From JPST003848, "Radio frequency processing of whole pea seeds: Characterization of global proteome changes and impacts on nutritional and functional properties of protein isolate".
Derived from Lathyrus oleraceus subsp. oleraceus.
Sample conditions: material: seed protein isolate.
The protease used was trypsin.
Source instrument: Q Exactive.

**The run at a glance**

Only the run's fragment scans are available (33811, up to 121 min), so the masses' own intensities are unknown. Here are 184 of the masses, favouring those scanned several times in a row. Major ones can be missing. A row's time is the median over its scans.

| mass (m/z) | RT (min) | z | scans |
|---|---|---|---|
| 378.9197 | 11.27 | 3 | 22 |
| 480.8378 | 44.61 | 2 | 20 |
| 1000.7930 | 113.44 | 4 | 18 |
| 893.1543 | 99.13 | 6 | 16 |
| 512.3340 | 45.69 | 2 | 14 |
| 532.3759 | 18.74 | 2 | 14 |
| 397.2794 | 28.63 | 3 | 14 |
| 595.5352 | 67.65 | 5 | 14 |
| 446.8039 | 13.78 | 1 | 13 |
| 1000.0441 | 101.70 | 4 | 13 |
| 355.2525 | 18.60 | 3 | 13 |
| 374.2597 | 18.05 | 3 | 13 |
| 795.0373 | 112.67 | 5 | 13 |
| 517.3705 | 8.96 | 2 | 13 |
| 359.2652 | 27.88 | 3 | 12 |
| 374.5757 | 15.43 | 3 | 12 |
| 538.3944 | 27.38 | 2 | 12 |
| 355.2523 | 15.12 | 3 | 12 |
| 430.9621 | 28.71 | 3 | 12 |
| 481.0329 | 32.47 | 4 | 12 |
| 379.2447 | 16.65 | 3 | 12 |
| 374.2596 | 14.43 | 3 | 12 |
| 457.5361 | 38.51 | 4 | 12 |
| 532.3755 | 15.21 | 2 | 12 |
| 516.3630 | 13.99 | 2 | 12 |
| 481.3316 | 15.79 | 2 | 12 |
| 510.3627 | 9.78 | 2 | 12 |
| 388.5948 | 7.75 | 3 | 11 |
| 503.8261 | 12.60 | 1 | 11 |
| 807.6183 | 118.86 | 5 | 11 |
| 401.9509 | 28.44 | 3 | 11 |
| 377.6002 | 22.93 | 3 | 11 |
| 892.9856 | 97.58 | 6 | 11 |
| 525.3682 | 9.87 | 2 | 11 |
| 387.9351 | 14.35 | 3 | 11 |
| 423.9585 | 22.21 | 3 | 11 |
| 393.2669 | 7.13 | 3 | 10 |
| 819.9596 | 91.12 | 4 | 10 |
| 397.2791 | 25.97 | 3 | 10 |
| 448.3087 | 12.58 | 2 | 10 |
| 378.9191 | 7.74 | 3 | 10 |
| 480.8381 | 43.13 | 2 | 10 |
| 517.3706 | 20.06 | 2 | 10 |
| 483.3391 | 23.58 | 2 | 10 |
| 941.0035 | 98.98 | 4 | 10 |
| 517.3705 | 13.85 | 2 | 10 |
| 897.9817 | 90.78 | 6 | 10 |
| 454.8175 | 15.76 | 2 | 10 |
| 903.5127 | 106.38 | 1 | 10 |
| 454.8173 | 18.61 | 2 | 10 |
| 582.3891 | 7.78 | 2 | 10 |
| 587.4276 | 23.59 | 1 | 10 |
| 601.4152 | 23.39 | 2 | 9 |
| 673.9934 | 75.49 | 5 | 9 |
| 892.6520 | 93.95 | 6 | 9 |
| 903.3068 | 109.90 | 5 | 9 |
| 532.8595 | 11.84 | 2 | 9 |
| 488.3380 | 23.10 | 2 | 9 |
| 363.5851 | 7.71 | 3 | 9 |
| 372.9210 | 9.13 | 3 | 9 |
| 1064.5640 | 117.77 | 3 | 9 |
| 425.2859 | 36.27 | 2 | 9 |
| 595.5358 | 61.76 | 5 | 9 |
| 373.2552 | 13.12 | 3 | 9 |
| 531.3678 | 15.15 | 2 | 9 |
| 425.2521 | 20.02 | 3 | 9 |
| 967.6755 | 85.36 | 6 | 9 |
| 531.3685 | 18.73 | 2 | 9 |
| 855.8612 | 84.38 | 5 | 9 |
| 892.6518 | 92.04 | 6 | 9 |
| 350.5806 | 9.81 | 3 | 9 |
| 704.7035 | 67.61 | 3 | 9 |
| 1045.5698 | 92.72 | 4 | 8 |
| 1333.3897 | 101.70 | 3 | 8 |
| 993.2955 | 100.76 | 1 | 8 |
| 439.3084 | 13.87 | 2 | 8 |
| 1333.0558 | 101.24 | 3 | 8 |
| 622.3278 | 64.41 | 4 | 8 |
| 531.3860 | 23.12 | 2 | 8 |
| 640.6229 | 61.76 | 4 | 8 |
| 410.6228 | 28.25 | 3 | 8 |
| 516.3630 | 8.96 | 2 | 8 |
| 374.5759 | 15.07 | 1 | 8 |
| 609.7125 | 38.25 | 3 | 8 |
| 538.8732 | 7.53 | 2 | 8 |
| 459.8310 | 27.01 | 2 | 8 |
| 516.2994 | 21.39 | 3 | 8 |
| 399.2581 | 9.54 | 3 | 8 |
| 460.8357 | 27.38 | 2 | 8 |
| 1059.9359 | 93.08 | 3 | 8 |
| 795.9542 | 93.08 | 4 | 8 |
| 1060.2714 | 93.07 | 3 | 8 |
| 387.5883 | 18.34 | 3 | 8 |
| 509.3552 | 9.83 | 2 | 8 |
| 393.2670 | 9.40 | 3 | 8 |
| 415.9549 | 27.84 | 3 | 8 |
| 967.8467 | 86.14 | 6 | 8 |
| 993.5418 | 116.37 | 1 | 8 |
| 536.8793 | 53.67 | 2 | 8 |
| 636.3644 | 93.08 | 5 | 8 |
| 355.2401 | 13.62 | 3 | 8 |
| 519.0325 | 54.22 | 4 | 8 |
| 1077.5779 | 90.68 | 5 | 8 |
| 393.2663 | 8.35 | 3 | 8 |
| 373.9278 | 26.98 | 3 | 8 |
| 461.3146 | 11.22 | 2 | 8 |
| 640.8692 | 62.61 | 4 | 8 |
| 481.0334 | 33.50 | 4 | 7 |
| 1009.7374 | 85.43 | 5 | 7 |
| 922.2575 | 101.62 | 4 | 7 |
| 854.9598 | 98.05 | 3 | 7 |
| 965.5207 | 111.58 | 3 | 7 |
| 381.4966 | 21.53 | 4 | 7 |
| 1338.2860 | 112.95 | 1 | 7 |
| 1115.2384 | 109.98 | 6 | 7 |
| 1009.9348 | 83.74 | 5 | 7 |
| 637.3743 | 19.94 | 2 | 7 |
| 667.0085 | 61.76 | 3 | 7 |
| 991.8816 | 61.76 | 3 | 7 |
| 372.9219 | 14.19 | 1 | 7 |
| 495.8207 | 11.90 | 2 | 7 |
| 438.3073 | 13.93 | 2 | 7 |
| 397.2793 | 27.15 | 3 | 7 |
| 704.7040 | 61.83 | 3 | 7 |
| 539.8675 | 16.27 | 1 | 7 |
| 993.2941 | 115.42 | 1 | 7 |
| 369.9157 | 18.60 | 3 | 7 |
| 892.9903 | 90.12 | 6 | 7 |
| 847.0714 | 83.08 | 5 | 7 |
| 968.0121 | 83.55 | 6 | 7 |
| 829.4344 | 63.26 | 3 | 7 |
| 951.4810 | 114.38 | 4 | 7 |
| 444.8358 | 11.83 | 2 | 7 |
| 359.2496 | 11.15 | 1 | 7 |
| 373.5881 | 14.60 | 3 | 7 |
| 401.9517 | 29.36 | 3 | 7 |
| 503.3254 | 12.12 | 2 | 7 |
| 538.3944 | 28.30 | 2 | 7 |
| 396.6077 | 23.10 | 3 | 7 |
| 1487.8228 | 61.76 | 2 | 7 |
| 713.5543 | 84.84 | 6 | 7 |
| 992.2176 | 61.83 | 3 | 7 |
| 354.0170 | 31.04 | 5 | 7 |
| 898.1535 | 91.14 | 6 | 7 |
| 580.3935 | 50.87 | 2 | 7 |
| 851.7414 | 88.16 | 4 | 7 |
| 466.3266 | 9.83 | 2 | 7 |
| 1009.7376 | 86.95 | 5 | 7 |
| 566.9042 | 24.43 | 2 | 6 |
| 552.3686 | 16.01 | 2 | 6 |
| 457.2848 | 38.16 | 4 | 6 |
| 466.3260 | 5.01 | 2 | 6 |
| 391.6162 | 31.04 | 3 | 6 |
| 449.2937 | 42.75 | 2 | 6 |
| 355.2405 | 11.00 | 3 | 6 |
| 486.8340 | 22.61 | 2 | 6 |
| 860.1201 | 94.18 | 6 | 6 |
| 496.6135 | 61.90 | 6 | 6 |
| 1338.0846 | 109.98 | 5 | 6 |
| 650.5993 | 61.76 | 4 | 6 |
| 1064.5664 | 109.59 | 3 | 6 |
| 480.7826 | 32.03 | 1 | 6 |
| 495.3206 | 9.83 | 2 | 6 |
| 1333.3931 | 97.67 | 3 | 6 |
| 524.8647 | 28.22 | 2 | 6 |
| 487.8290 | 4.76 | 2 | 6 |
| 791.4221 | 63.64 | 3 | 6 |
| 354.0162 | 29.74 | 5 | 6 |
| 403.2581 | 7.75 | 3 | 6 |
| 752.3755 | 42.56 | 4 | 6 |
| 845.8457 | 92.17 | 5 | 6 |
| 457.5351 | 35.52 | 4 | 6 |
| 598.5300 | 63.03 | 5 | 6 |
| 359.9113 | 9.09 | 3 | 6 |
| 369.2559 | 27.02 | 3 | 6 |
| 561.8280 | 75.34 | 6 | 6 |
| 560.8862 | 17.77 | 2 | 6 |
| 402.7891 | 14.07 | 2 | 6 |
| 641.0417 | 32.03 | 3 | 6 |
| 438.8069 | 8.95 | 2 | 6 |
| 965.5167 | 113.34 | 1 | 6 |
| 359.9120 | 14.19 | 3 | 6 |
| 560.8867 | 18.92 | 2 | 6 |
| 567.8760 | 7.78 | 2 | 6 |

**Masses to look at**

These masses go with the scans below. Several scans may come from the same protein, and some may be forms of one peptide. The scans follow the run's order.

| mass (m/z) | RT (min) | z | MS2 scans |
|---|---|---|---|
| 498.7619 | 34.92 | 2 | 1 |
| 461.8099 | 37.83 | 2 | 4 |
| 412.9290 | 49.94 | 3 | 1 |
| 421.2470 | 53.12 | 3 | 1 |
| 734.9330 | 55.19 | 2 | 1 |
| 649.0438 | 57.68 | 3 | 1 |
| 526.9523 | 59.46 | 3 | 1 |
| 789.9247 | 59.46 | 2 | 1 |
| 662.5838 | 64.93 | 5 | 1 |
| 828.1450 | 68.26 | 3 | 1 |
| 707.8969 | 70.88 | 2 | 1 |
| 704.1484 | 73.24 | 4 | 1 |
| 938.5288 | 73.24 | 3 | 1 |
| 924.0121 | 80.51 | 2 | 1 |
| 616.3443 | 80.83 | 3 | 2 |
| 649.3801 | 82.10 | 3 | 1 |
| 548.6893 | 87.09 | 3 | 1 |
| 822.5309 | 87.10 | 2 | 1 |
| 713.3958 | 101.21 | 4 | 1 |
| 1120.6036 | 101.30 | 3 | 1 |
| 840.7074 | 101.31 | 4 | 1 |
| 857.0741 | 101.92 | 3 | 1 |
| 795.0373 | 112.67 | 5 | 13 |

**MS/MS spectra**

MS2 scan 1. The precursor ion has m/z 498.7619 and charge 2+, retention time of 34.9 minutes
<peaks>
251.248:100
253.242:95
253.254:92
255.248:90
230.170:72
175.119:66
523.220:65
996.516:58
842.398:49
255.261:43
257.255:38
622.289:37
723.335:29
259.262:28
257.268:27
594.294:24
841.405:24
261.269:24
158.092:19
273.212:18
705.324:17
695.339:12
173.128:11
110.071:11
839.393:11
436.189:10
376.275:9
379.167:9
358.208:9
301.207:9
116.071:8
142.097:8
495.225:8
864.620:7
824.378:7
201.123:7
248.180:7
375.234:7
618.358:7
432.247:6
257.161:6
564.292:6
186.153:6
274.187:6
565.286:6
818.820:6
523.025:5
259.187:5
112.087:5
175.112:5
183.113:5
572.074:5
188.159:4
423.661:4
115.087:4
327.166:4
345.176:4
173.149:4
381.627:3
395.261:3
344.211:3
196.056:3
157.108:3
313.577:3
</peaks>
Fragment annotation: intact tag at 230.170 | y1 at 175.119 | b3 at 523.220 | precursor at 996.516 | b4 at 622.289 | b5 at 723.335 | a4 at 594.294 | y1-NH3 at 158.092 | b5-H2O at 705.324 | a5 at 695.339 | b2 at 436.189 | b1 at 379.167 | y3-NH3 at 358.208 | a3 at 495.225 | y3 at 375.234 | y6 at 618.358 | y2-NH3 at 257.161 | y2 at 274.187 | R-NH3 immonium at 112.087 | GSVT internal at 345.176 | y1-H2O at 157.108
Putative peptide: [+229.1629]-C[+45.9877]GSVTVR - 90%
From: Small ribosomal subunit protein uS5 (KIW84_061277, A0A9D4W535)

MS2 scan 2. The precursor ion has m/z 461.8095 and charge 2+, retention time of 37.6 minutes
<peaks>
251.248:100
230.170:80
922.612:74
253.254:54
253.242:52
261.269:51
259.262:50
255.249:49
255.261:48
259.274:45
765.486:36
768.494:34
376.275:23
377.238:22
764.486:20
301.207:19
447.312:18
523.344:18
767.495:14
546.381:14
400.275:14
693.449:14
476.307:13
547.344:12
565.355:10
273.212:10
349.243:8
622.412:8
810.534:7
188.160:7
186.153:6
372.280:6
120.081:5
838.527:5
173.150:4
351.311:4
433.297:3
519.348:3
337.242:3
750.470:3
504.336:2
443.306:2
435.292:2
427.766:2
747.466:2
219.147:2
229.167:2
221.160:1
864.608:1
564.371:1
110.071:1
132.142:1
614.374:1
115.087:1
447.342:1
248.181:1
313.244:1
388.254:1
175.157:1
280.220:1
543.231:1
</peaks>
Fragment annotation: no assignments
Putative peptide: unknown

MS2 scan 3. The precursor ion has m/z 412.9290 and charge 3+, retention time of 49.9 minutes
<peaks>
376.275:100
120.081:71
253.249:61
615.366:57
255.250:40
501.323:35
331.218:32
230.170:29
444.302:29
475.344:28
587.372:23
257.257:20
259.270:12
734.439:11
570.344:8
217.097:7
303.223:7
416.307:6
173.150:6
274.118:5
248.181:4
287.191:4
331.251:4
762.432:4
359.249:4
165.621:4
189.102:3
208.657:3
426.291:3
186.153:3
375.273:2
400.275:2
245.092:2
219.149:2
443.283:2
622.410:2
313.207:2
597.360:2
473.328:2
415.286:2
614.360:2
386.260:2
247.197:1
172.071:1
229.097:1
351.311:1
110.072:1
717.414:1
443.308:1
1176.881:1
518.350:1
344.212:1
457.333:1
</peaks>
Fragment annotation: y1 at 376.275 | F immonium at 120.081 | b4 at 615.366 | b3 at 501.323 | b1 at 331.218 | intact tag at 230.170 | b2 at 444.302 | y2 at 475.344 | a4 at 587.372 | a5 at 734.439 | a1 at 303.223 | a2 at 416.307 | b5 at 762.432 | y1-NH3 at 359.249 | b2-H2O at 426.291 | y3 at 622.410 | b4-H2O at 597.360 | a3 at 473.328 | GN internal at 172.071 | y2-H2O at 457.333
Putative peptide: [+229.1629]-TLGNFVK[+229.1629] - 98%
From: Small ribosomal subunit protein uS5 (KIW84_061277, A0A9D4W535)

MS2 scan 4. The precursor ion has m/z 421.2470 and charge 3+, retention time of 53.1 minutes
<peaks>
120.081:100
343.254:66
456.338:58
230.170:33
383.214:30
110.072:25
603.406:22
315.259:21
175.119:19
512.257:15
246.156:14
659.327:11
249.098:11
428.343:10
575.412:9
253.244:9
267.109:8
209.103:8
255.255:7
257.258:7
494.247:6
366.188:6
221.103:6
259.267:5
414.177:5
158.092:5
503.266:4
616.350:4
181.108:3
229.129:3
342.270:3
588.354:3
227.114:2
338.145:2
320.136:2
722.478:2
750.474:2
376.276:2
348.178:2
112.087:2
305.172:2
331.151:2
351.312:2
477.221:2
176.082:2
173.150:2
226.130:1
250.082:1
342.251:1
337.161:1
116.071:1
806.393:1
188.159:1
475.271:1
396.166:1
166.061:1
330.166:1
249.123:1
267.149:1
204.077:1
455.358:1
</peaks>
Fragment annotation: F immonium at 120.081 | b1 at 343.254 | b2 at 456.338 | intact tag at 230.170 | y3 at 383.214 | H immonium at 110.072 | b3 at 603.406 | a1 at 315.259 | y1 at 175.119 | y4 at 512.257 | y2 at 246.156 | y5 at 659.327 | EH-H2O internal at 249.098 | a2 at 428.343 | a3 at 575.412 | EH internal at 267.109 | HA internal at 209.103 | y4-H2O at 494.247 | y3-NH3 at 366.188 | FEH internal at 414.177 | y1-NH3 at 158.092 | HA-CO internal at 181.108 | y2-NH3 at 229.129 | EHA internal at 338.145 | EHA-H2O internal at 320.136 | a4 at 722.478 | b4 at 750.474 | R-NH3 immonium at 112.087 | y6 at 806.393 | FEH-H2O internal at 396.166 | y5++ at 330.166
Putative peptide: [+229.1629]-LLFFEHAR - 99%
From: Mitochondrial import receptor subunit tom20 (KIW84_012257, A0A9D5GWG0)

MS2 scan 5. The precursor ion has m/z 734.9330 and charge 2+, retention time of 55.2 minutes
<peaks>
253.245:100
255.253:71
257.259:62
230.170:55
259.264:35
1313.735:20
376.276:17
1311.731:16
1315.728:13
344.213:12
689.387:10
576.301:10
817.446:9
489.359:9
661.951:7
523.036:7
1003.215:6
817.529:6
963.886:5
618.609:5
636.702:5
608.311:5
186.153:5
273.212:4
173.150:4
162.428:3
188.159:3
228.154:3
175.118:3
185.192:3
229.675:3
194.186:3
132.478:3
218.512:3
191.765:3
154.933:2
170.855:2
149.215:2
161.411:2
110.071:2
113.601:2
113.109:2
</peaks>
Fragment annotation: intact tag at 230.170 | y1 at 376.276 | b1 at 344.213 | b4 at 689.387 | b3 at 576.301 | b5 at 817.446 | y2 at 489.359
Putative peptide: [+229.1629]-NMTLQYLK[+229.1629] - 85%
From: Calcineurin B-like protein (KIW84_040048, A0A9D5AP70)

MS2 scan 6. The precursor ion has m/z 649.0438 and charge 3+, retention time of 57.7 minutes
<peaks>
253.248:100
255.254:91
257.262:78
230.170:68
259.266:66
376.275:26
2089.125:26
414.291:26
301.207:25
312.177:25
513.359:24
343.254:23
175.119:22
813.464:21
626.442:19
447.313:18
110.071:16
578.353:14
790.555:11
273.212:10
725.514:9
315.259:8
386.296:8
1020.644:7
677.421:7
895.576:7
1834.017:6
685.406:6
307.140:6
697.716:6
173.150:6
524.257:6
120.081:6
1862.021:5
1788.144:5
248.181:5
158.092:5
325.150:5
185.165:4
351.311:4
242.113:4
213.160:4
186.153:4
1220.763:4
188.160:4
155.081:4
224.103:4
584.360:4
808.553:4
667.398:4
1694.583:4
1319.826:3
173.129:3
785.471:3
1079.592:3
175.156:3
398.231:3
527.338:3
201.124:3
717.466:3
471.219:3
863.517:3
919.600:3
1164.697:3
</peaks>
Fragment annotation: intact tag at 230.170 | y1 at 376.275 | b1 at 343.254 | b6 at 813.464 | y2 at 447.313 | y3 at 578.353 | a1 at 315.259 | y4 at 677.421 | b5 at 685.406 | b4 at 584.360 | b5-H2O at 667.398 | a6 at 785.471 | b3 at 527.338
Putative peptide: [+229.1629]-IPSGTQPGSTLVMAK[+229.1629] - 90%
From: Chaperone protein dnaJ A6 (KIW84_052724, A0A9D4WQT0)

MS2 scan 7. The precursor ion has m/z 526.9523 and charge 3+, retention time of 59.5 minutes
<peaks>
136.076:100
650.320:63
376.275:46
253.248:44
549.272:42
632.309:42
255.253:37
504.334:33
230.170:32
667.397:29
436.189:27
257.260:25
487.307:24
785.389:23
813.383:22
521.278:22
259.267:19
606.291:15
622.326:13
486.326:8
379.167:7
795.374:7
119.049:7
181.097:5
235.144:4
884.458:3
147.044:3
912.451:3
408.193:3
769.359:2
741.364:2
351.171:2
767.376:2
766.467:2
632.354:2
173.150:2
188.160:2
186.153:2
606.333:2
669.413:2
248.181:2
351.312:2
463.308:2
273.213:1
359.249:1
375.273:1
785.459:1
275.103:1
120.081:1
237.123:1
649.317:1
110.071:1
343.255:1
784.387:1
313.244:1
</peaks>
Fragment annotation: Y immonium at 136.076 | b4 at 650.320 | y1 at 376.275 | b3 at 549.272 | b4-H2O at 632.309 | y2 at 504.334 | intact tag at 230.170 | y3 at 667.397 | b2 at 436.189 | y2-NH3 at 487.307 | a5 at 785.389 | b5 at 813.383 | precursor-NH3+++ at 521.278 | a4 at 622.326 | y2-H2O at 486.326 | b1 at 379.167 | b5-H2O at 795.374 | a6 at 884.458 | b6 at 912.451 | a2 at 408.193 | a1 at 351.171 | y4 at 766.467 | y1-NH3 at 359.249
Putative peptide: [+229.1629]-C[+45.9877]GLTYVYQK[+229.1629] - 90%
From: Ubiquitin-40S ribosomal protein S27a (KIW84_071704, A0A9D4VK46)

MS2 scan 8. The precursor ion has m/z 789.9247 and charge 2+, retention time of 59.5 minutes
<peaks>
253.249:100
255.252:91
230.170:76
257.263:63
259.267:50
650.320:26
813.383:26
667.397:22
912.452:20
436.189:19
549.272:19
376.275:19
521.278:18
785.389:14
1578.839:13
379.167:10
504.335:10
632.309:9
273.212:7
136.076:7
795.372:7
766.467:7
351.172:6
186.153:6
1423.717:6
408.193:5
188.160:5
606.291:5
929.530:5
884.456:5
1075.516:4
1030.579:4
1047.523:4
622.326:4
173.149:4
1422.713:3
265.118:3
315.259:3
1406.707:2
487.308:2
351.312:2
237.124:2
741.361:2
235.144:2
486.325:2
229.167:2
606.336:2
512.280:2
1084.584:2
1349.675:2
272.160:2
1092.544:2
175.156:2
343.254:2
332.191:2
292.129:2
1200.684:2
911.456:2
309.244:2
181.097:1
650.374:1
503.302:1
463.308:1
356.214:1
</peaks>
Same neutral mass as scan 7, in a different charge state and at about the same time. Recurring here: scan 7's b3, b4, b5, b6, y1, y2, y3 and y4.
Fragment annotation: intact tag at 230.170 | b4 at 650.320 | b5 at 813.383 | y3 at 667.397 | b6 at 912.452 | b2 at 436.189 | b3 at 549.272 | y1 at 376.275 | a3 at 521.278 | a5 at 785.389 | precursor at 1578.839 | b1 at 379.167 | y2 at 504.335 | b4-H2O at 632.309 | Y immonium at 136.076 | b5-H2O at 795.372 | y4 at 766.467 | a1 at 351.172 | a2 at 408.193 | y5 at 929.530 | a6 at 884.456 | b7 at 1075.516 | y6 at 1030.579 | a7 at 1047.523 | a4 at 622.326 | y2-NH3 at 487.308 | y2-H2O at 486.325 | GLT internal at 272.160 | y8 at 1200.684 | y3-NH3 at 650.374
Putative peptide: [+229.1629]-C[+45.9877]GLTYVYQK[+229.1629] - 90%
From: Ubiquitin-40S ribosomal protein S27a (KIW84_071704, A0A9D4VK46)

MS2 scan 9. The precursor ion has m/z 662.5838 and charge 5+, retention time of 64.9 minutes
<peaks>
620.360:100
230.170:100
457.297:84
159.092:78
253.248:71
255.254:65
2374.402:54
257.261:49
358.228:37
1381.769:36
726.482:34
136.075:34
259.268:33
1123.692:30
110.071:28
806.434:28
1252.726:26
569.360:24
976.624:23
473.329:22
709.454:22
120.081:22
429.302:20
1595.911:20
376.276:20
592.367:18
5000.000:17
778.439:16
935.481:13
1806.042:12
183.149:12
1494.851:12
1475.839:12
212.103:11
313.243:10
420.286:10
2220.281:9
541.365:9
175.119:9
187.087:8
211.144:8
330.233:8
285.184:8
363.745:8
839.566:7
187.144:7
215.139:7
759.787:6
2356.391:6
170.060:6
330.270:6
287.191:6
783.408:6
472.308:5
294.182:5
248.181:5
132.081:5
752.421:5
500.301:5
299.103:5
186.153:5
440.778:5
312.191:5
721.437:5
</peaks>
Fragment annotation: b4 at 620.360 | intact tag at 230.170 | b3 at 457.297 | W immonium at 159.092 | y16 at 2374.402 | b2 at 358.228 | y9 at 1381.769 | y4 at 726.482 | Y immonium at 136.075 | y7 at 1123.692 | H immonium at 110.071 | b5 at 806.434 | y8 at 1252.726 | PNK[+229.1629] internal at 569.360 | y6 at 976.624 | y2 at 473.329 | y4-NH3 at 709.454 | F immonium at 120.081 | a3 at 429.302 | y11 at 1595.911 | y1 at 376.276 | a4 at 592.367 | a5 at 778.439 | b6 at 935.481 | y13 at 1806.042 | PL-CO internal at 183.149 | y10 at 1494.851 | PN internal at 212.103 | y5++ at 420.286 | PL internal at 211.144 | a2 at 330.233 | y4++ at 363.745 | y5 at 839.566 | LT-CO internal at 187.144 | LT internal at 215.139 | y15+++ at 759.787 | y16-H2O at 2356.391 | b1 at 287.191 | NK[+229.1629] internal at 472.308 | PLT-H2O internal at 294.182 | b9++ at 752.421 | PLT internal at 312.191
Putative peptide: [+229.1629]-GAVYWEPNK[+229.1629]PLTIEEFHIPRPK[+229.1629] - 99%
From: Enoyl reductase (ER) domain-containing protein (KIW84_071086, A0A9D4ZVF1)

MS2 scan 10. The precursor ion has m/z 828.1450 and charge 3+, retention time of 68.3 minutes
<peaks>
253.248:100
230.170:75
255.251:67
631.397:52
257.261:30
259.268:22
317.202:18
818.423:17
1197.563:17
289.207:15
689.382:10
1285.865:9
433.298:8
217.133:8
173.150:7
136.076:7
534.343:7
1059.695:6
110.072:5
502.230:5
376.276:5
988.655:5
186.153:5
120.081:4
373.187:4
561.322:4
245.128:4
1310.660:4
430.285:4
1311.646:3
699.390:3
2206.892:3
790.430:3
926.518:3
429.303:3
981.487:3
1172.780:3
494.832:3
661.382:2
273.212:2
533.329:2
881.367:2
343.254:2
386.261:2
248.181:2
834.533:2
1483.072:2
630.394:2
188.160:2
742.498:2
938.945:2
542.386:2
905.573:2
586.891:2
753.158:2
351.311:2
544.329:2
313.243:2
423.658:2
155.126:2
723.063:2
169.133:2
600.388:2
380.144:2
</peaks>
Fragment annotation: intact tag at 230.170 | y4 at 631.397 | b1 at 317.202 | b5 at 818.423 | b8 at 1197.563 | a1 at 289.207 | b4 at 689.382 | y8 at 1285.865 | y2 at 433.298 | Y immonium at 136.076 | y3 at 534.343 | y6 at 1059.695 | PFQE internal at 502.230 | y1 at 376.276 | y5 at 988.655 | F immonium at 120.081 | PFQ internal at 373.187 | b3 at 561.322 | b9 at 1310.660 | a5 at 790.430 | b12++ at 926.518 | b6 at 981.487 | y7 at 1172.780 | y5++ at 494.832 | a4 at 661.382 | a3 at 533.329 | a2 at 386.261 | LAK[+229.1629] internal at 542.386 | y7++ at 586.891 | YTD internal at 380.144
Putative peptide: [+229.1629]-SPFQEYTDLLAK[+229.1629]PTGK[+229.1629] - 99%
From: Small ribosomal subunit protein uS5 (KIW84_061277, A0A9D4W535)

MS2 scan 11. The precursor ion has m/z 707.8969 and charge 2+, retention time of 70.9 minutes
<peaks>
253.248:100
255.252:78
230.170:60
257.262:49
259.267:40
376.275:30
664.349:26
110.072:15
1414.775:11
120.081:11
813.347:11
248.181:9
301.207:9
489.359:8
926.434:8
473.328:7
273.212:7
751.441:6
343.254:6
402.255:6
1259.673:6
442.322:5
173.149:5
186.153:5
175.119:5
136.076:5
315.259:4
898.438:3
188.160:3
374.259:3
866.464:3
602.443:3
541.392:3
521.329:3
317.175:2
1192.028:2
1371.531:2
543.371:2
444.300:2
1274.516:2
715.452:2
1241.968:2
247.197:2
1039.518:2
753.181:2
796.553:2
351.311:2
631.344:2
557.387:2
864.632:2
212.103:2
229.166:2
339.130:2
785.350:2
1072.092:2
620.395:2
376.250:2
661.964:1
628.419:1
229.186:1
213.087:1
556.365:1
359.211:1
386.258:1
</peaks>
Fragment annotation: intact tag at 230.170 | y1 at 376.275 | b4 at 664.349 | precursor at 1414.775 | F immonium at 120.081 | b5 at 813.347 | b1 at 301.207 | y2 at 489.359 | b6 at 926.434 | a1 at 273.212 | y4 at 751.441 | b2 at 402.255 | a6 at 898.438 | a2 at 374.259 | y5 at 866.464 | y3 at 602.443 | a3 at 521.329 | b7 at 1039.518 | a5 at 785.350
Putative peptide: [+229.1629]-ATFDC[+45.9877]LLK[+229.1629] - 90%
From: Small ribosomal subunit protein uS5 (KIW84_061277, A0A9D4W535)

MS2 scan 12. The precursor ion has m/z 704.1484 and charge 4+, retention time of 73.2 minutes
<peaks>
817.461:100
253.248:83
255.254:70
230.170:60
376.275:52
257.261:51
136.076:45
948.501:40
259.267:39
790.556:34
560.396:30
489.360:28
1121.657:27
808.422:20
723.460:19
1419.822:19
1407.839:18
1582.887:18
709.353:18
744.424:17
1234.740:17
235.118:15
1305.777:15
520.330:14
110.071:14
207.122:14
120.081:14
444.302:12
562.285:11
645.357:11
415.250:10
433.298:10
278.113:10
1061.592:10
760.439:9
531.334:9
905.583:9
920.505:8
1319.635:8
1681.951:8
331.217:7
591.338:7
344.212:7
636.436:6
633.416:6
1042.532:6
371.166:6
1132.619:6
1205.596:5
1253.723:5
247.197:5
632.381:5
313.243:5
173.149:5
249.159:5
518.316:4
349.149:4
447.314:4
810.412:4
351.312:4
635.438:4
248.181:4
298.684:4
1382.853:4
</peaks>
Fragment annotation: b6 at 817.461 | intact tag at 230.170 | y1 at 376.275 | Y immonium at 136.076 | b7 at 948.501 | y3 at 790.556 | y6 at 1121.657 | y9 at 1419.822 | y10 at 1582.887 | y7 at 1234.740 | y8 at 1305.777 | b2 at 444.302 | b8 at 1061.592 | b5 at 760.439 | b3 at 531.334 | y4 at 905.583 | a7 at 920.505 | y11 at 1681.951 | b1 at 331.217 | b9 at 1132.619 | b4 at 632.381 | YNA internal at 349.149
Putative peptide: [+229.1629]-TISTQGMLAVYNALSEDGK[+229.1629]K[+229.1629] - 99%
From: Ketol-acid reductoisomerase, chloroplastic (PGAAIR, O82043)

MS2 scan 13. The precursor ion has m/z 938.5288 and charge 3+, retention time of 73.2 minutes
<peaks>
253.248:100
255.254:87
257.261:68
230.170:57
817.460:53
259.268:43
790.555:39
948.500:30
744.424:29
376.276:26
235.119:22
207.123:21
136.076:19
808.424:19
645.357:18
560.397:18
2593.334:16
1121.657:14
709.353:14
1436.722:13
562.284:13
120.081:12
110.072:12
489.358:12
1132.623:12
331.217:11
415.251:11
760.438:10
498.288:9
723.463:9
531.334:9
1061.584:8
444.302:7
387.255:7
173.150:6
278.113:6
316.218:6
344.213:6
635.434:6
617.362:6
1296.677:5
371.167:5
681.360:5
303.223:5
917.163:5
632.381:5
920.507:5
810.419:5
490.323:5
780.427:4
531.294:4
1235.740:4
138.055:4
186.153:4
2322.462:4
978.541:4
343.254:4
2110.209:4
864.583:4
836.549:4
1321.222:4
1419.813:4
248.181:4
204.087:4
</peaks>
The same neutral mass as scan 12, at another charge and at about the same time. Shared peaks include that scan's b6, b7, b8, b9, y1, y3, y6 and y9.
Fragment annotation: intact tag at 230.170 | b6 at 817.460 | y3 at 790.555 | b7 at 948.500 | y1 at 376.276 | Y immonium at 136.076 | y6 at 1121.657 | b9 at 1132.623 | b1 at 331.217 | b5 at 760.438 | b3 at 531.334 | b8 at 1061.584 | b2 at 444.302 | a1 at 303.223 | b4 at 632.381 | a7 at 920.507 | y9 at 1419.813
Putative peptide: [+229.1629]-TISTQGMLAVYNALSEDGK[+229.1629]K[+229.1629] - 99%
From: Ketol-acid reductoisomerase, chloroplastic (PGAAIR, O82043)

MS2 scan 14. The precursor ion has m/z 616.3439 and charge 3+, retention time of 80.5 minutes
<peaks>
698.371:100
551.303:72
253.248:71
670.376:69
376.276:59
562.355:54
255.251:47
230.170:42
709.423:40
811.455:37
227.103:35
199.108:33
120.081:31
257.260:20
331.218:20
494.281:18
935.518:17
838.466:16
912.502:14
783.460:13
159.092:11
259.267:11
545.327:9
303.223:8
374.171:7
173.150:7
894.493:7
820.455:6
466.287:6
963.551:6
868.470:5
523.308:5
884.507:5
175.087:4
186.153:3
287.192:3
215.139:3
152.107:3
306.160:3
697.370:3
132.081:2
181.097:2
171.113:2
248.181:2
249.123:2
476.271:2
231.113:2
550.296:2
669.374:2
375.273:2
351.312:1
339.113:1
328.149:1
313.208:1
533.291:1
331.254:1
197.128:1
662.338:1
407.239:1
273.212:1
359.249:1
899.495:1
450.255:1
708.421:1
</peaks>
Fragment annotation: b4 at 698.371 | b3 at 551.303 | a4 at 670.376 | y1 at 376.276 | y2 at 562.355 | intact tag at 230.170 | y3 at 709.423 | b5 at 811.455 | PE internal at 227.103 | TP internal at 199.108 | F immonium at 120.081 | b1 at 331.218 | b2 at 494.281 | y5 at 935.518 | y4 at 838.466 | b6 at 912.502 | a5 at 783.460 | W immonium at 159.092 | y2-NH3 at 545.327 | a1 at 303.223 | PEF internal at 374.171 | b6-H2O at 894.493 | y4-H2O at 820.455 | a2 at 466.287 | a3 at 523.308 | a6 at 884.507 | LT internal at 215.139 | TP-H2O internal at 181.097 | TP-CO internal at 171.113 | b2-H2O at 476.271 | TPE internal at 328.149 | b3-H2O at 533.291 | LT-H2O internal at 197.128 | y1-NH3 at 359.249
Putative peptide: [+229.1629]-TYGFLTPEFWK[+229.1629] - 99%
From: Small ribosomal subunit protein uS5 (KIW84_061277, A0A9D4W535)

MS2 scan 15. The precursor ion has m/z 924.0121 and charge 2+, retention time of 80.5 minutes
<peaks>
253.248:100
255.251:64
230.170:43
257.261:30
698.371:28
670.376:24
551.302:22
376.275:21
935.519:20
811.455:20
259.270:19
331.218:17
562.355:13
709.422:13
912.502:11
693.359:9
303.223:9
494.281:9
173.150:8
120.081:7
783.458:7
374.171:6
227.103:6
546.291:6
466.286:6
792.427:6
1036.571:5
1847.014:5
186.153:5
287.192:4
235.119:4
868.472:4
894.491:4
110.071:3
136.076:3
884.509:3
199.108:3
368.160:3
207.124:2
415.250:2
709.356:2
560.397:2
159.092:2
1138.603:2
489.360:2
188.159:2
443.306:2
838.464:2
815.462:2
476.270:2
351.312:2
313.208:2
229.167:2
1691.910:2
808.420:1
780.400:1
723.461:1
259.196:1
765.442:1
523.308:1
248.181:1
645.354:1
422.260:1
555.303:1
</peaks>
The same neutral mass as scan 14, in a different charge state and at about the same time. Shared peaks include scan 14's b4, b5, b6, y1, y2, y3, y4 and y5.
Fragment annotation: intact tag at 230.170 | b4 at 698.371 | a4 at 670.376 | b3 at 551.302 | y1 at 376.275 | y5 at 935.519 | b5 at 811.455 | b1 at 331.218 | y2 at 562.355 | y3 at 709.422 | b6 at 912.502 | a1 at 303.223 | b2 at 494.281 | F immonium at 120.081 | a5 at 783.458 | PEF internal at 374.171 | a2 at 466.286 | y6 at 1036.571 | precursor at 1847.014 | b6-H2O at 894.491 | Y immonium at 136.076 | a6 at 884.509 | YGF internal at 368.160 | W immonium at 159.092 | b8 at 1138.603 | y4 at 838.464 | b2-H2O at 476.270 | a3 at 523.308
Putative peptide: [+229.1629]-TYGFLTPEFWK[+229.1629] - 99%
From: Small ribosomal subunit protein uS5 (KIW84_061277, A0A9D4W535)
Probable co-eluting peptide: [+229.1629]-NAM[+15.9949]FVPHYNLNANSIIYALK[+229.1629] (3+), giving b2 at 415.250 | y2 at 489.360 | y3 at 560.397 | b4 at 709.356 | y4 at 723.461 | b5 at 808.420

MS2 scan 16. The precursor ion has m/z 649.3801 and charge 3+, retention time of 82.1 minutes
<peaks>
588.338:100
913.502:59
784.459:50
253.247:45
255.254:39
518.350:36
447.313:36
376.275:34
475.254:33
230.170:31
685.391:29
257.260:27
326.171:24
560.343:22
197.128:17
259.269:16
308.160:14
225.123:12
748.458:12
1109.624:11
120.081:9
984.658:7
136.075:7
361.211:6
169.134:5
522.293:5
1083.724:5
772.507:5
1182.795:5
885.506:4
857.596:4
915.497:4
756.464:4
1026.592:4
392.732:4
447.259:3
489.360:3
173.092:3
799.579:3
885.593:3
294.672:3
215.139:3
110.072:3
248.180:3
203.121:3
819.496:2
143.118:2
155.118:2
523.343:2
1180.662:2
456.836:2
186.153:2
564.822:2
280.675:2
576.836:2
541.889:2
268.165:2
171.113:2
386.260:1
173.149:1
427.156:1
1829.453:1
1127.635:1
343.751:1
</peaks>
Fragment annotation: b3 at 588.338 | b6 at 913.502 | b5 at 784.459 | y3 at 518.350 | y2 at 447.313 | y1 at 376.275 | b2 at 475.254 | intact tag at 230.170 | b4 at 685.391 | PVE internal at 326.171 | a3 at 560.343 | PV internal at 197.128 | PVE-H2O internal at 308.160 | y5 at 748.458 | b8-H2O at 1109.624 | b1 at 361.211 | PV-CO internal at 169.134 | a6 at 885.506 | a5 at 756.464 | b7 at 1026.592 | a2 at 447.259 | TA internal at 173.092 | LT internal at 215.139 | y6 at 819.496 | AV-CO internal at 143.118 | b9-H2O at 1180.662 | AV internal at 171.113 | b8 at 1127.635
Putative peptide: [+229.1629]-MNIPVELTAVMAAK[+229.1629] - 99%
From: Leucine aminopeptidase (KIW84_066456, A0A9D4WFU1)

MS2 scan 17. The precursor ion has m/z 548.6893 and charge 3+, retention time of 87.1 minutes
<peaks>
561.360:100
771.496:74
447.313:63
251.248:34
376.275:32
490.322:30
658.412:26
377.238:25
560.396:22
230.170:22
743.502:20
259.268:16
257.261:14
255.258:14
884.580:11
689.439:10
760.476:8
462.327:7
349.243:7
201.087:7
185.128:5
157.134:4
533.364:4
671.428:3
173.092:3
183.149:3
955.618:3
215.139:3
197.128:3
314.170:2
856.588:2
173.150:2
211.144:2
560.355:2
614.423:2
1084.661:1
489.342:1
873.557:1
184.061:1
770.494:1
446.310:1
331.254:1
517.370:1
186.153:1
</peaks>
Fragment annotation: b3 at 561.360 | b5 at 771.496 | y2 at 447.313 | y1 at 376.275 | b2 at 490.322 | b4 at 658.412 | b1 at 377.238 | y3 at 560.396 | intact tag at 230.170 | a5 at 743.502 | b6 at 884.580 | y4 at 689.439 | y5 at 760.476 | a2 at 462.327 | a1 at 349.243 | AE internal at 201.087 | IA internal at 185.128 | IA-CO internal at 157.134 | a3 at 533.364 | y4-H2O at 671.428 | AE-CO internal at 173.092 | PI-CO internal at 183.149 | b7 at 955.618 | LAE internal at 314.170 | a6 at 856.588 | PI internal at 211.144 | b8 at 1084.661 | y6 at 873.557
Putative peptide: [+229.1629]-FIAPILAEIAK[+229.1629] - 99%
From: Thioredoxin h (KIW84_050489, Q8GUR9)

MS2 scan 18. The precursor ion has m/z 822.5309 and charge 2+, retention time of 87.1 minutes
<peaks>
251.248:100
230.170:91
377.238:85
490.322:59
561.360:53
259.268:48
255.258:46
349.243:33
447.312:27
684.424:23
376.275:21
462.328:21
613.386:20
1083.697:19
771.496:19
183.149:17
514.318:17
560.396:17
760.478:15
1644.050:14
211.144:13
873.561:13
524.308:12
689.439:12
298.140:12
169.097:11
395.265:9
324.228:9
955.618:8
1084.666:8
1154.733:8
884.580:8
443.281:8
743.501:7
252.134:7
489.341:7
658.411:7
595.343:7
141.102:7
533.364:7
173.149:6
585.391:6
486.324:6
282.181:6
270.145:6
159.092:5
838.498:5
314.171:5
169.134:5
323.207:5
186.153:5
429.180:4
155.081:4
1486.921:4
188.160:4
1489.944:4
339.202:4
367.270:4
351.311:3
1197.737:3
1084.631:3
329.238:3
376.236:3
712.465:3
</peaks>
Same neutral mass as scan 17, in a different charge state and at about the same time. Shared peaks include scan 17's b7, b8, y1, y2, y3, y4, y5 and y6.
Fragment annotation: intact tag at 230.170 | b1 at 377.238 | b2 at 490.322 | b3 at 561.360 | a1 at 349.243 | y2 at 447.312 | y1 at 376.275 | a2 at 462.328 | y8 at 1083.697 | b5 at 771.496 | PI-CO internal at 183.149 | y3 at 560.396 | y5 at 760.478 | precursor at 1644.050 | PI internal at 211.144 | y6 at 873.561 | PILAE internal at 524.308 | y4 at 689.439 | AP internal at 169.097 | IAPI internal at 395.265 | PIL internal at 324.228 | b7 at 955.618 | b8 at 1084.666 | y9 at 1154.733 | b6 at 884.580 | a5 at 743.501 | b4 at 658.411 | AP-CO internal at 141.102 | a3 at 533.364 | IAP internal at 282.181 | LAE internal at 314.171 | b9 at 1197.737
Putative peptide: [+229.1629]-FIAPILAEIAK[+229.1629] - 99%
From: Thioredoxin h (KIW84_050489, Q8GUR9)

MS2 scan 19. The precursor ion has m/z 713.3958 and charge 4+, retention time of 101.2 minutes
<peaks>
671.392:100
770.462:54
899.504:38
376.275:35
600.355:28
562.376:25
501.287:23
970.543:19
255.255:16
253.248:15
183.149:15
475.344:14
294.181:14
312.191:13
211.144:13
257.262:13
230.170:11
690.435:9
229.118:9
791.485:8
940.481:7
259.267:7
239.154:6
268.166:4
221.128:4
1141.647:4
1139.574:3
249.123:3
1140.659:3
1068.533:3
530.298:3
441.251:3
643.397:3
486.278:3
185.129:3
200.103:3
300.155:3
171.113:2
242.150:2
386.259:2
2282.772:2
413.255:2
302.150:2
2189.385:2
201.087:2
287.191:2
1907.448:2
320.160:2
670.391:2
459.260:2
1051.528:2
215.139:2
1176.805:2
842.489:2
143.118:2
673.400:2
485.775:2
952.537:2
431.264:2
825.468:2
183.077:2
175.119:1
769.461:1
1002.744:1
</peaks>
Fragment annotation: b5 at 671.392 | b6 at 770.462 | b7 at 899.504 | y1 at 376.275 | b4 at 600.355 | y3 at 562.376 | b3 at 501.287 | b8 at 970.543 | LP-CO internal at 183.149 | y2 at 475.344 | PLT-H2O internal at 294.181 | PLT internal at 312.191 | LP internal at 211.144 | intact tag at 230.170 | y4 at 690.435 | VE internal at 229.118 | y5 at 791.485 | y6 at 940.481 | GLP internal at 268.166 | TF-CO internal at 221.128 | y8 at 1139.574 | TF internal at 249.123 | y7 at 1068.533 | PLTFA internal at 530.298 | a5 at 643.397 | AL internal at 185.129 | AQ internal at 200.103 | AVE internal at 300.155 | VA internal at 171.113 | ALG internal at 242.150 | b2 at 386.259 | TFA-H2O internal at 302.150 | EA internal at 201.087 | b1 at 287.191 | TFA internal at 320.160 | PLTF internal at 459.260 | LT internal at 215.139 | VA-CO internal at 143.118 | b8-H2O at 952.537 | EA-H2O internal at 183.077
Putative peptide: [+229.1629]-GVDVAVEALGLPLTFAQC[+45.9877]TQSVK[+229.1629] - 90%
From: Enoyl reductase (ER) domain-containing protein (KIW84_071086, A0A9D4ZVF1)

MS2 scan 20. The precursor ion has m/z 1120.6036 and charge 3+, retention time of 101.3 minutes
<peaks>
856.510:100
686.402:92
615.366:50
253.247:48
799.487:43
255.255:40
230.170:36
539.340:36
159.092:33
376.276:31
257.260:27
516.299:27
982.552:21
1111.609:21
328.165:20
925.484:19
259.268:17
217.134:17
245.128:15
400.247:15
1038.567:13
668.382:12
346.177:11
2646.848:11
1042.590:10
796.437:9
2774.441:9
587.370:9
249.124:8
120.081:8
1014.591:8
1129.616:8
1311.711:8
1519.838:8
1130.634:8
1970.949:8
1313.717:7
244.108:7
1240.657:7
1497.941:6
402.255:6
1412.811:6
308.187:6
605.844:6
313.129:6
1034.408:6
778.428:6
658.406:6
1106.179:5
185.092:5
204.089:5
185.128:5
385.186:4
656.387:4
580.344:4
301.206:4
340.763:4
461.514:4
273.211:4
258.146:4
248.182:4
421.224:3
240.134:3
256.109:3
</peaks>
Fragment annotation: b7 at 856.510 | b5 at 686.402 | b4 at 615.366 | b6 at 799.487 | intact tag at 230.170 | y2 at 539.340 | W immonium at 159.092 | y1 at 376.276 | b3 at 516.299 | b9-H2O at 1111.609 | PFT-H2O internal at 328.165 | y5 at 925.484 | PF-CO internal at 217.134 | PF internal at 245.128 | y6 at 1038.567 | y3 at 668.382 | PFT internal at 346.177 | b8 at 1042.590 | y4 at 796.437 | a4 at 587.370 | FT internal at 249.124 | F immonium at 120.081 | a8 at 1014.591 | b9 at 1129.616 | y9 at 1311.711 | GW internal at 244.108 | y8 at 1240.657 | b2 at 402.255 | b12 at 1412.811 | y4-H2O at 778.428 | a5 at 658.406 | SP internal at 185.092 | AL internal at 185.128 | b1 at 301.206 | a1 at 273.211 | SVA internal at 258.146 | SVA-H2O internal at 240.134
Putative peptide: [+229.1629]-ATNVALGWSVALGSPFTFATTLEQEYK[+229.1629] - 99%
From: Ketol-acid reductoisomerase, chloroplastic (PGAAIR, O82043)

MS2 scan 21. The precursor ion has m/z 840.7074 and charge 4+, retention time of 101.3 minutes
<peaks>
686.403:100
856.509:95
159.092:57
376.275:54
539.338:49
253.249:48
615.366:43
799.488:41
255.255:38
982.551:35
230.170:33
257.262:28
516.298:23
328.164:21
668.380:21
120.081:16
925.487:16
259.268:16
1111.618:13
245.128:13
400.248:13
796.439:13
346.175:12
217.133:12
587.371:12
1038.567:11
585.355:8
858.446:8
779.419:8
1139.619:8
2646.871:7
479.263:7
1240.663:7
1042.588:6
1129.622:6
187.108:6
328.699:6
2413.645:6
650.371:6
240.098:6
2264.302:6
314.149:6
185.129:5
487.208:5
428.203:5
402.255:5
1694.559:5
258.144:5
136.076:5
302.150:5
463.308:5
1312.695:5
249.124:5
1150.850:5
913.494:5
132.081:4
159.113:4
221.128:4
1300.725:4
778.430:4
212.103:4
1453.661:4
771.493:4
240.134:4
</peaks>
The same neutral mass as scan 20, in a different charge state and at about the same time. The peaks in common include scan 20's b9, y1, y2, y3, y4, y5, y6 and y8.
Fragment annotation: b5 at 686.403 | b7 at 856.509 | W immonium at 159.092 | y1 at 376.275 | y2 at 539.338 | b4 at 615.366 | b6 at 799.488 | intact tag at 230.170 | b3 at 516.298 | PFT-H2O internal at 328.164 | y3 at 668.380 | F immonium at 120.081 | y5 at 925.487 | b9-H2O at 1111.618 | PF internal at 245.128 | y4 at 796.439 | PFT internal at 346.175 | PF-CO internal at 217.133 | a4 at 587.371 | y6 at 1038.567 | y4-NH3 at 779.419 | y7 at 1139.619 | y8 at 1240.663 | b8 at 1042.588 | b9 at 1129.622 | SV internal at 187.108 | y3-H2O at 650.371 | AL internal at 185.129 | b2 at 402.255 | SVA internal at 258.144 | Y immonium at 136.076 | FT internal at 249.124 | SV-CO internal at 159.113 | FT-CO internal at 221.128 | y4-H2O at 778.430 | a6 at 771.493 | SVA-H2O internal at 240.134
Putative peptide: [+229.1629]-ATNVALGWSVALGSPFTFATTLEQEYK[+229.1629] - 99%
From: Ketol-acid reductoisomerase, chloroplastic (PGAAIR, O82043)

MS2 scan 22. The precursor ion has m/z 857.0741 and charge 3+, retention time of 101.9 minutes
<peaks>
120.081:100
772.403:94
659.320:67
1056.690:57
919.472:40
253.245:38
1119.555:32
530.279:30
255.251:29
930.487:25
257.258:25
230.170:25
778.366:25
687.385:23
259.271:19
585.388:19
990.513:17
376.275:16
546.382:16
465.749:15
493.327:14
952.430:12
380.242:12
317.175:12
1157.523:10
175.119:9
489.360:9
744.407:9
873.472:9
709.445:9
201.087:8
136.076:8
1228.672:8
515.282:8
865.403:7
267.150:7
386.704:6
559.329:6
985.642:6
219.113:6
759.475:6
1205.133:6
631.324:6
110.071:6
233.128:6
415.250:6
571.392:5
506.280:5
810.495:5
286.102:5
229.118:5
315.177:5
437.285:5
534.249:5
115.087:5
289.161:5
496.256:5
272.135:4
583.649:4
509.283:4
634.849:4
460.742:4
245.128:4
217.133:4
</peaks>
Fragment annotation: F immonium at 120.081 | b5 at 772.403 | b4 at 659.320 | b6 at 919.472 | b8 at 1119.555 | b3 at 530.279 | intact tag at 230.170 | y8 at 778.366 | b7 at 990.513 | y10 at 952.430 | y1 at 175.119 | a5 at 744.407 | AE internal at 201.087 | y9 at 865.403 | FA internal at 219.113 | a4 at 631.324 | b2 at 415.250 | y6 at 534.249 | y3 at 289.161 | y3-NH3 at 272.135 | PF internal at 245.128 | PF-CO internal at 217.133
Putative peptide: [+229.1629]-NADEIFAEFFGFSSPFGGMGGR - 99%
From: a variant or close relative of J domain-containing protein (KIW84_015400, A0A9D5BQF5)

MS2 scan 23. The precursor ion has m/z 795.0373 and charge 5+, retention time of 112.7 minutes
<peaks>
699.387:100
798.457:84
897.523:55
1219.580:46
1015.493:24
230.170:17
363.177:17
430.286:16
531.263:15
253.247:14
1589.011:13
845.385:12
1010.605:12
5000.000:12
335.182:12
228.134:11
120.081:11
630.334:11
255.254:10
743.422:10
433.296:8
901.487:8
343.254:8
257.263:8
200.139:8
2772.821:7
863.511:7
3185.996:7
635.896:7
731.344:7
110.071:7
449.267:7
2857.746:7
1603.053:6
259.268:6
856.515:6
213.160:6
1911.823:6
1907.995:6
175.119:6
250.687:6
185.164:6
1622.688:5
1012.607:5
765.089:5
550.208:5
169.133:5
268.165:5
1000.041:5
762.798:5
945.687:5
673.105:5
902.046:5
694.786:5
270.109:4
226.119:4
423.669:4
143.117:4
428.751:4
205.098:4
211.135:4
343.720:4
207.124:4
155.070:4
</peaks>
Fragment annotation: no assignments
Putative peptide: not identified
Some peaks fit a peptide that may have been co-isolated: [+229.1629]-LSPGDVVIIPAGHPVAISASSNLNLVGFGINAENNQR (5+), giving y1 at 175.119 | b2 at 430.286 | y4 at 531.263 | b5 at 699.387 | y6 at 731.344 | b6 at 798.457 | y7 at 845.385 | b7 at 897.523 | b8 at 1010.605 | y9 at 1015.493 | y11 at 1219.580

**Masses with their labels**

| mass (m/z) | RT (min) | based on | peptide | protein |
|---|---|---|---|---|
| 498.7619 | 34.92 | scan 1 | [+229.1629]-C[+45.9877]GSVTVR | Small ribosomal subunit protein uS5 (A0A9D4W535) |
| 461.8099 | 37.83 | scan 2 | not assigned | - |
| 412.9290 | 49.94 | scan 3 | [+229.1629]-TLGNFVK[+229.1629] | Small ribosomal subunit protein uS5 (A0A9D4W535) |
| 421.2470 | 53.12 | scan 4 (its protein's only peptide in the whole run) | [+229.1629]-LLFFEHAR | Mitochondrial import receptor subunit tom20 (A0A9D5GWG0) (rests on one peptide) |
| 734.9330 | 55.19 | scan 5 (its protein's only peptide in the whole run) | [+229.1629]-NMTLQYLK[+229.1629] | Calcineurin B-like protein (A0A9D5AP70) (rests on one peptide) |
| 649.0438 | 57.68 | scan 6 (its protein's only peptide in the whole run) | [+229.1629]-IPSGTQPGSTLVMAK[+229.1629] | Chaperone protein dnaJ A6 (A0A9D4WQT0) (rests on one peptide) |
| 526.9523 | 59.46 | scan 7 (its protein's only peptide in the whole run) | [+229.1629]-C[+45.9877]GLTYVYQK[+229.1629] | Ubiquitin-40S ribosomal protein S27a (A0A9D4VK46) (rests on one peptide) |
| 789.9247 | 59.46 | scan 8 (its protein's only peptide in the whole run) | [+229.1629]-C[+45.9877]GLTYVYQK[+229.1629] | Ubiquitin-40S ribosomal protein S27a (A0A9D4VK46) (rests on one peptide) |
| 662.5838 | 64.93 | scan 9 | [+229.1629]-GAVYWEPNK[+229.1629]PLTIEEFHIPRPK[+229.1629] | Enoyl reductase (ER) domain-containing protein (A0A9D4ZVF1) |
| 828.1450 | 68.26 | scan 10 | [+229.1629]-SPFQEYTDLLAK[+229.1629]PTGK[+229.1629] | Small ribosomal subunit protein uS5 (A0A9D4W535) |
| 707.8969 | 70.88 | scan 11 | [+229.1629]-ATFDC[+45.9877]LLK[+229.1629] | Small ribosomal subunit protein uS5 (A0A9D4W535) |
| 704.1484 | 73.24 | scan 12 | [+229.1629]-TISTQGMLAVYNALSEDGK[+229.1629]K[+229.1629] | PGAAIR |
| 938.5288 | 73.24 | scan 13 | [+229.1629]-TISTQGMLAVYNALSEDGK[+229.1629]K[+229.1629] | PGAAIR |
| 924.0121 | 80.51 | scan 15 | [+229.1629]-TYGFLTPEFWK[+229.1629] | Small ribosomal subunit protein uS5 (A0A9D4W535) |
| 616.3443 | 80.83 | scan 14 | [+229.1629]-TYGFLTPEFWK[+229.1629] | Small ribosomal subunit protein uS5 (A0A9D4W535) |
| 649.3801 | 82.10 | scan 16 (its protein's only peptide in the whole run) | [+229.1629]-MNIPVELTAVMAAK[+229.1629] | Leucine aminopeptidase (A0A9D4WFU1) (rests on one peptide) |
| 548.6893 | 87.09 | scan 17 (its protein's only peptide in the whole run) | [+229.1629]-FIAPILAEIAK[+229.1629] | Thioredoxin h (Q8GUR9) (rests on one peptide) |
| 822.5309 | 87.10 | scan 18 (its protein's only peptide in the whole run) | [+229.1629]-FIAPILAEIAK[+229.1629] | Thioredoxin h (Q8GUR9) (rests on one peptide) |
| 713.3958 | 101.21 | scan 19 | [+229.1629]-GVDVAVEALGLPLTFAQC[+45.9877]TQSVK[+229.1629] | Enoyl reductase (ER) domain-containing protein (A0A9D4ZVF1) |
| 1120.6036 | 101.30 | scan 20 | [+229.1629]-ATNVALGWSVALGSPFTFATTLEQEYK[+229.1629] | PGAAIR |
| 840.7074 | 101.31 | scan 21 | [+229.1629]-ATNVALGWSVALGSPFTFATTLEQEYK[+229.1629] | PGAAIR |
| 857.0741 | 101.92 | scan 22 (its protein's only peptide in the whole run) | [+229.1629]-NADEIFAEFFGFSSPFGGMGGR | a variant or close relative of J domain-containing protein (A0A9D5BQF5) (rests on one peptide) |
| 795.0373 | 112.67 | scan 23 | not assigned | - |

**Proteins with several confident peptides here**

- Scans 1, 3, 10, 11, 14 and 15: 5 peptides of Small ribosomal subunit protein uS5 (KIW84_061277, A0A9D4W535). These scans cover residues 175-181, 219-244 and 251-266 of its 277 residues.
- Scans 9 and 19: 2 peptides of Enoyl reductase (ER) domain-containing protein (KIW84_071086, A0A9D4ZVF1). These scans cover residues 58-79 and 314-336 of its 427 residues.
- Scans 12, 13, 20 and 21: 2 peptides of Ketol-acid reductoisomerase, chloroplastic (PGAAIR, O82043). These scans cover residues 271-297 and 347-366 of its 581 residues.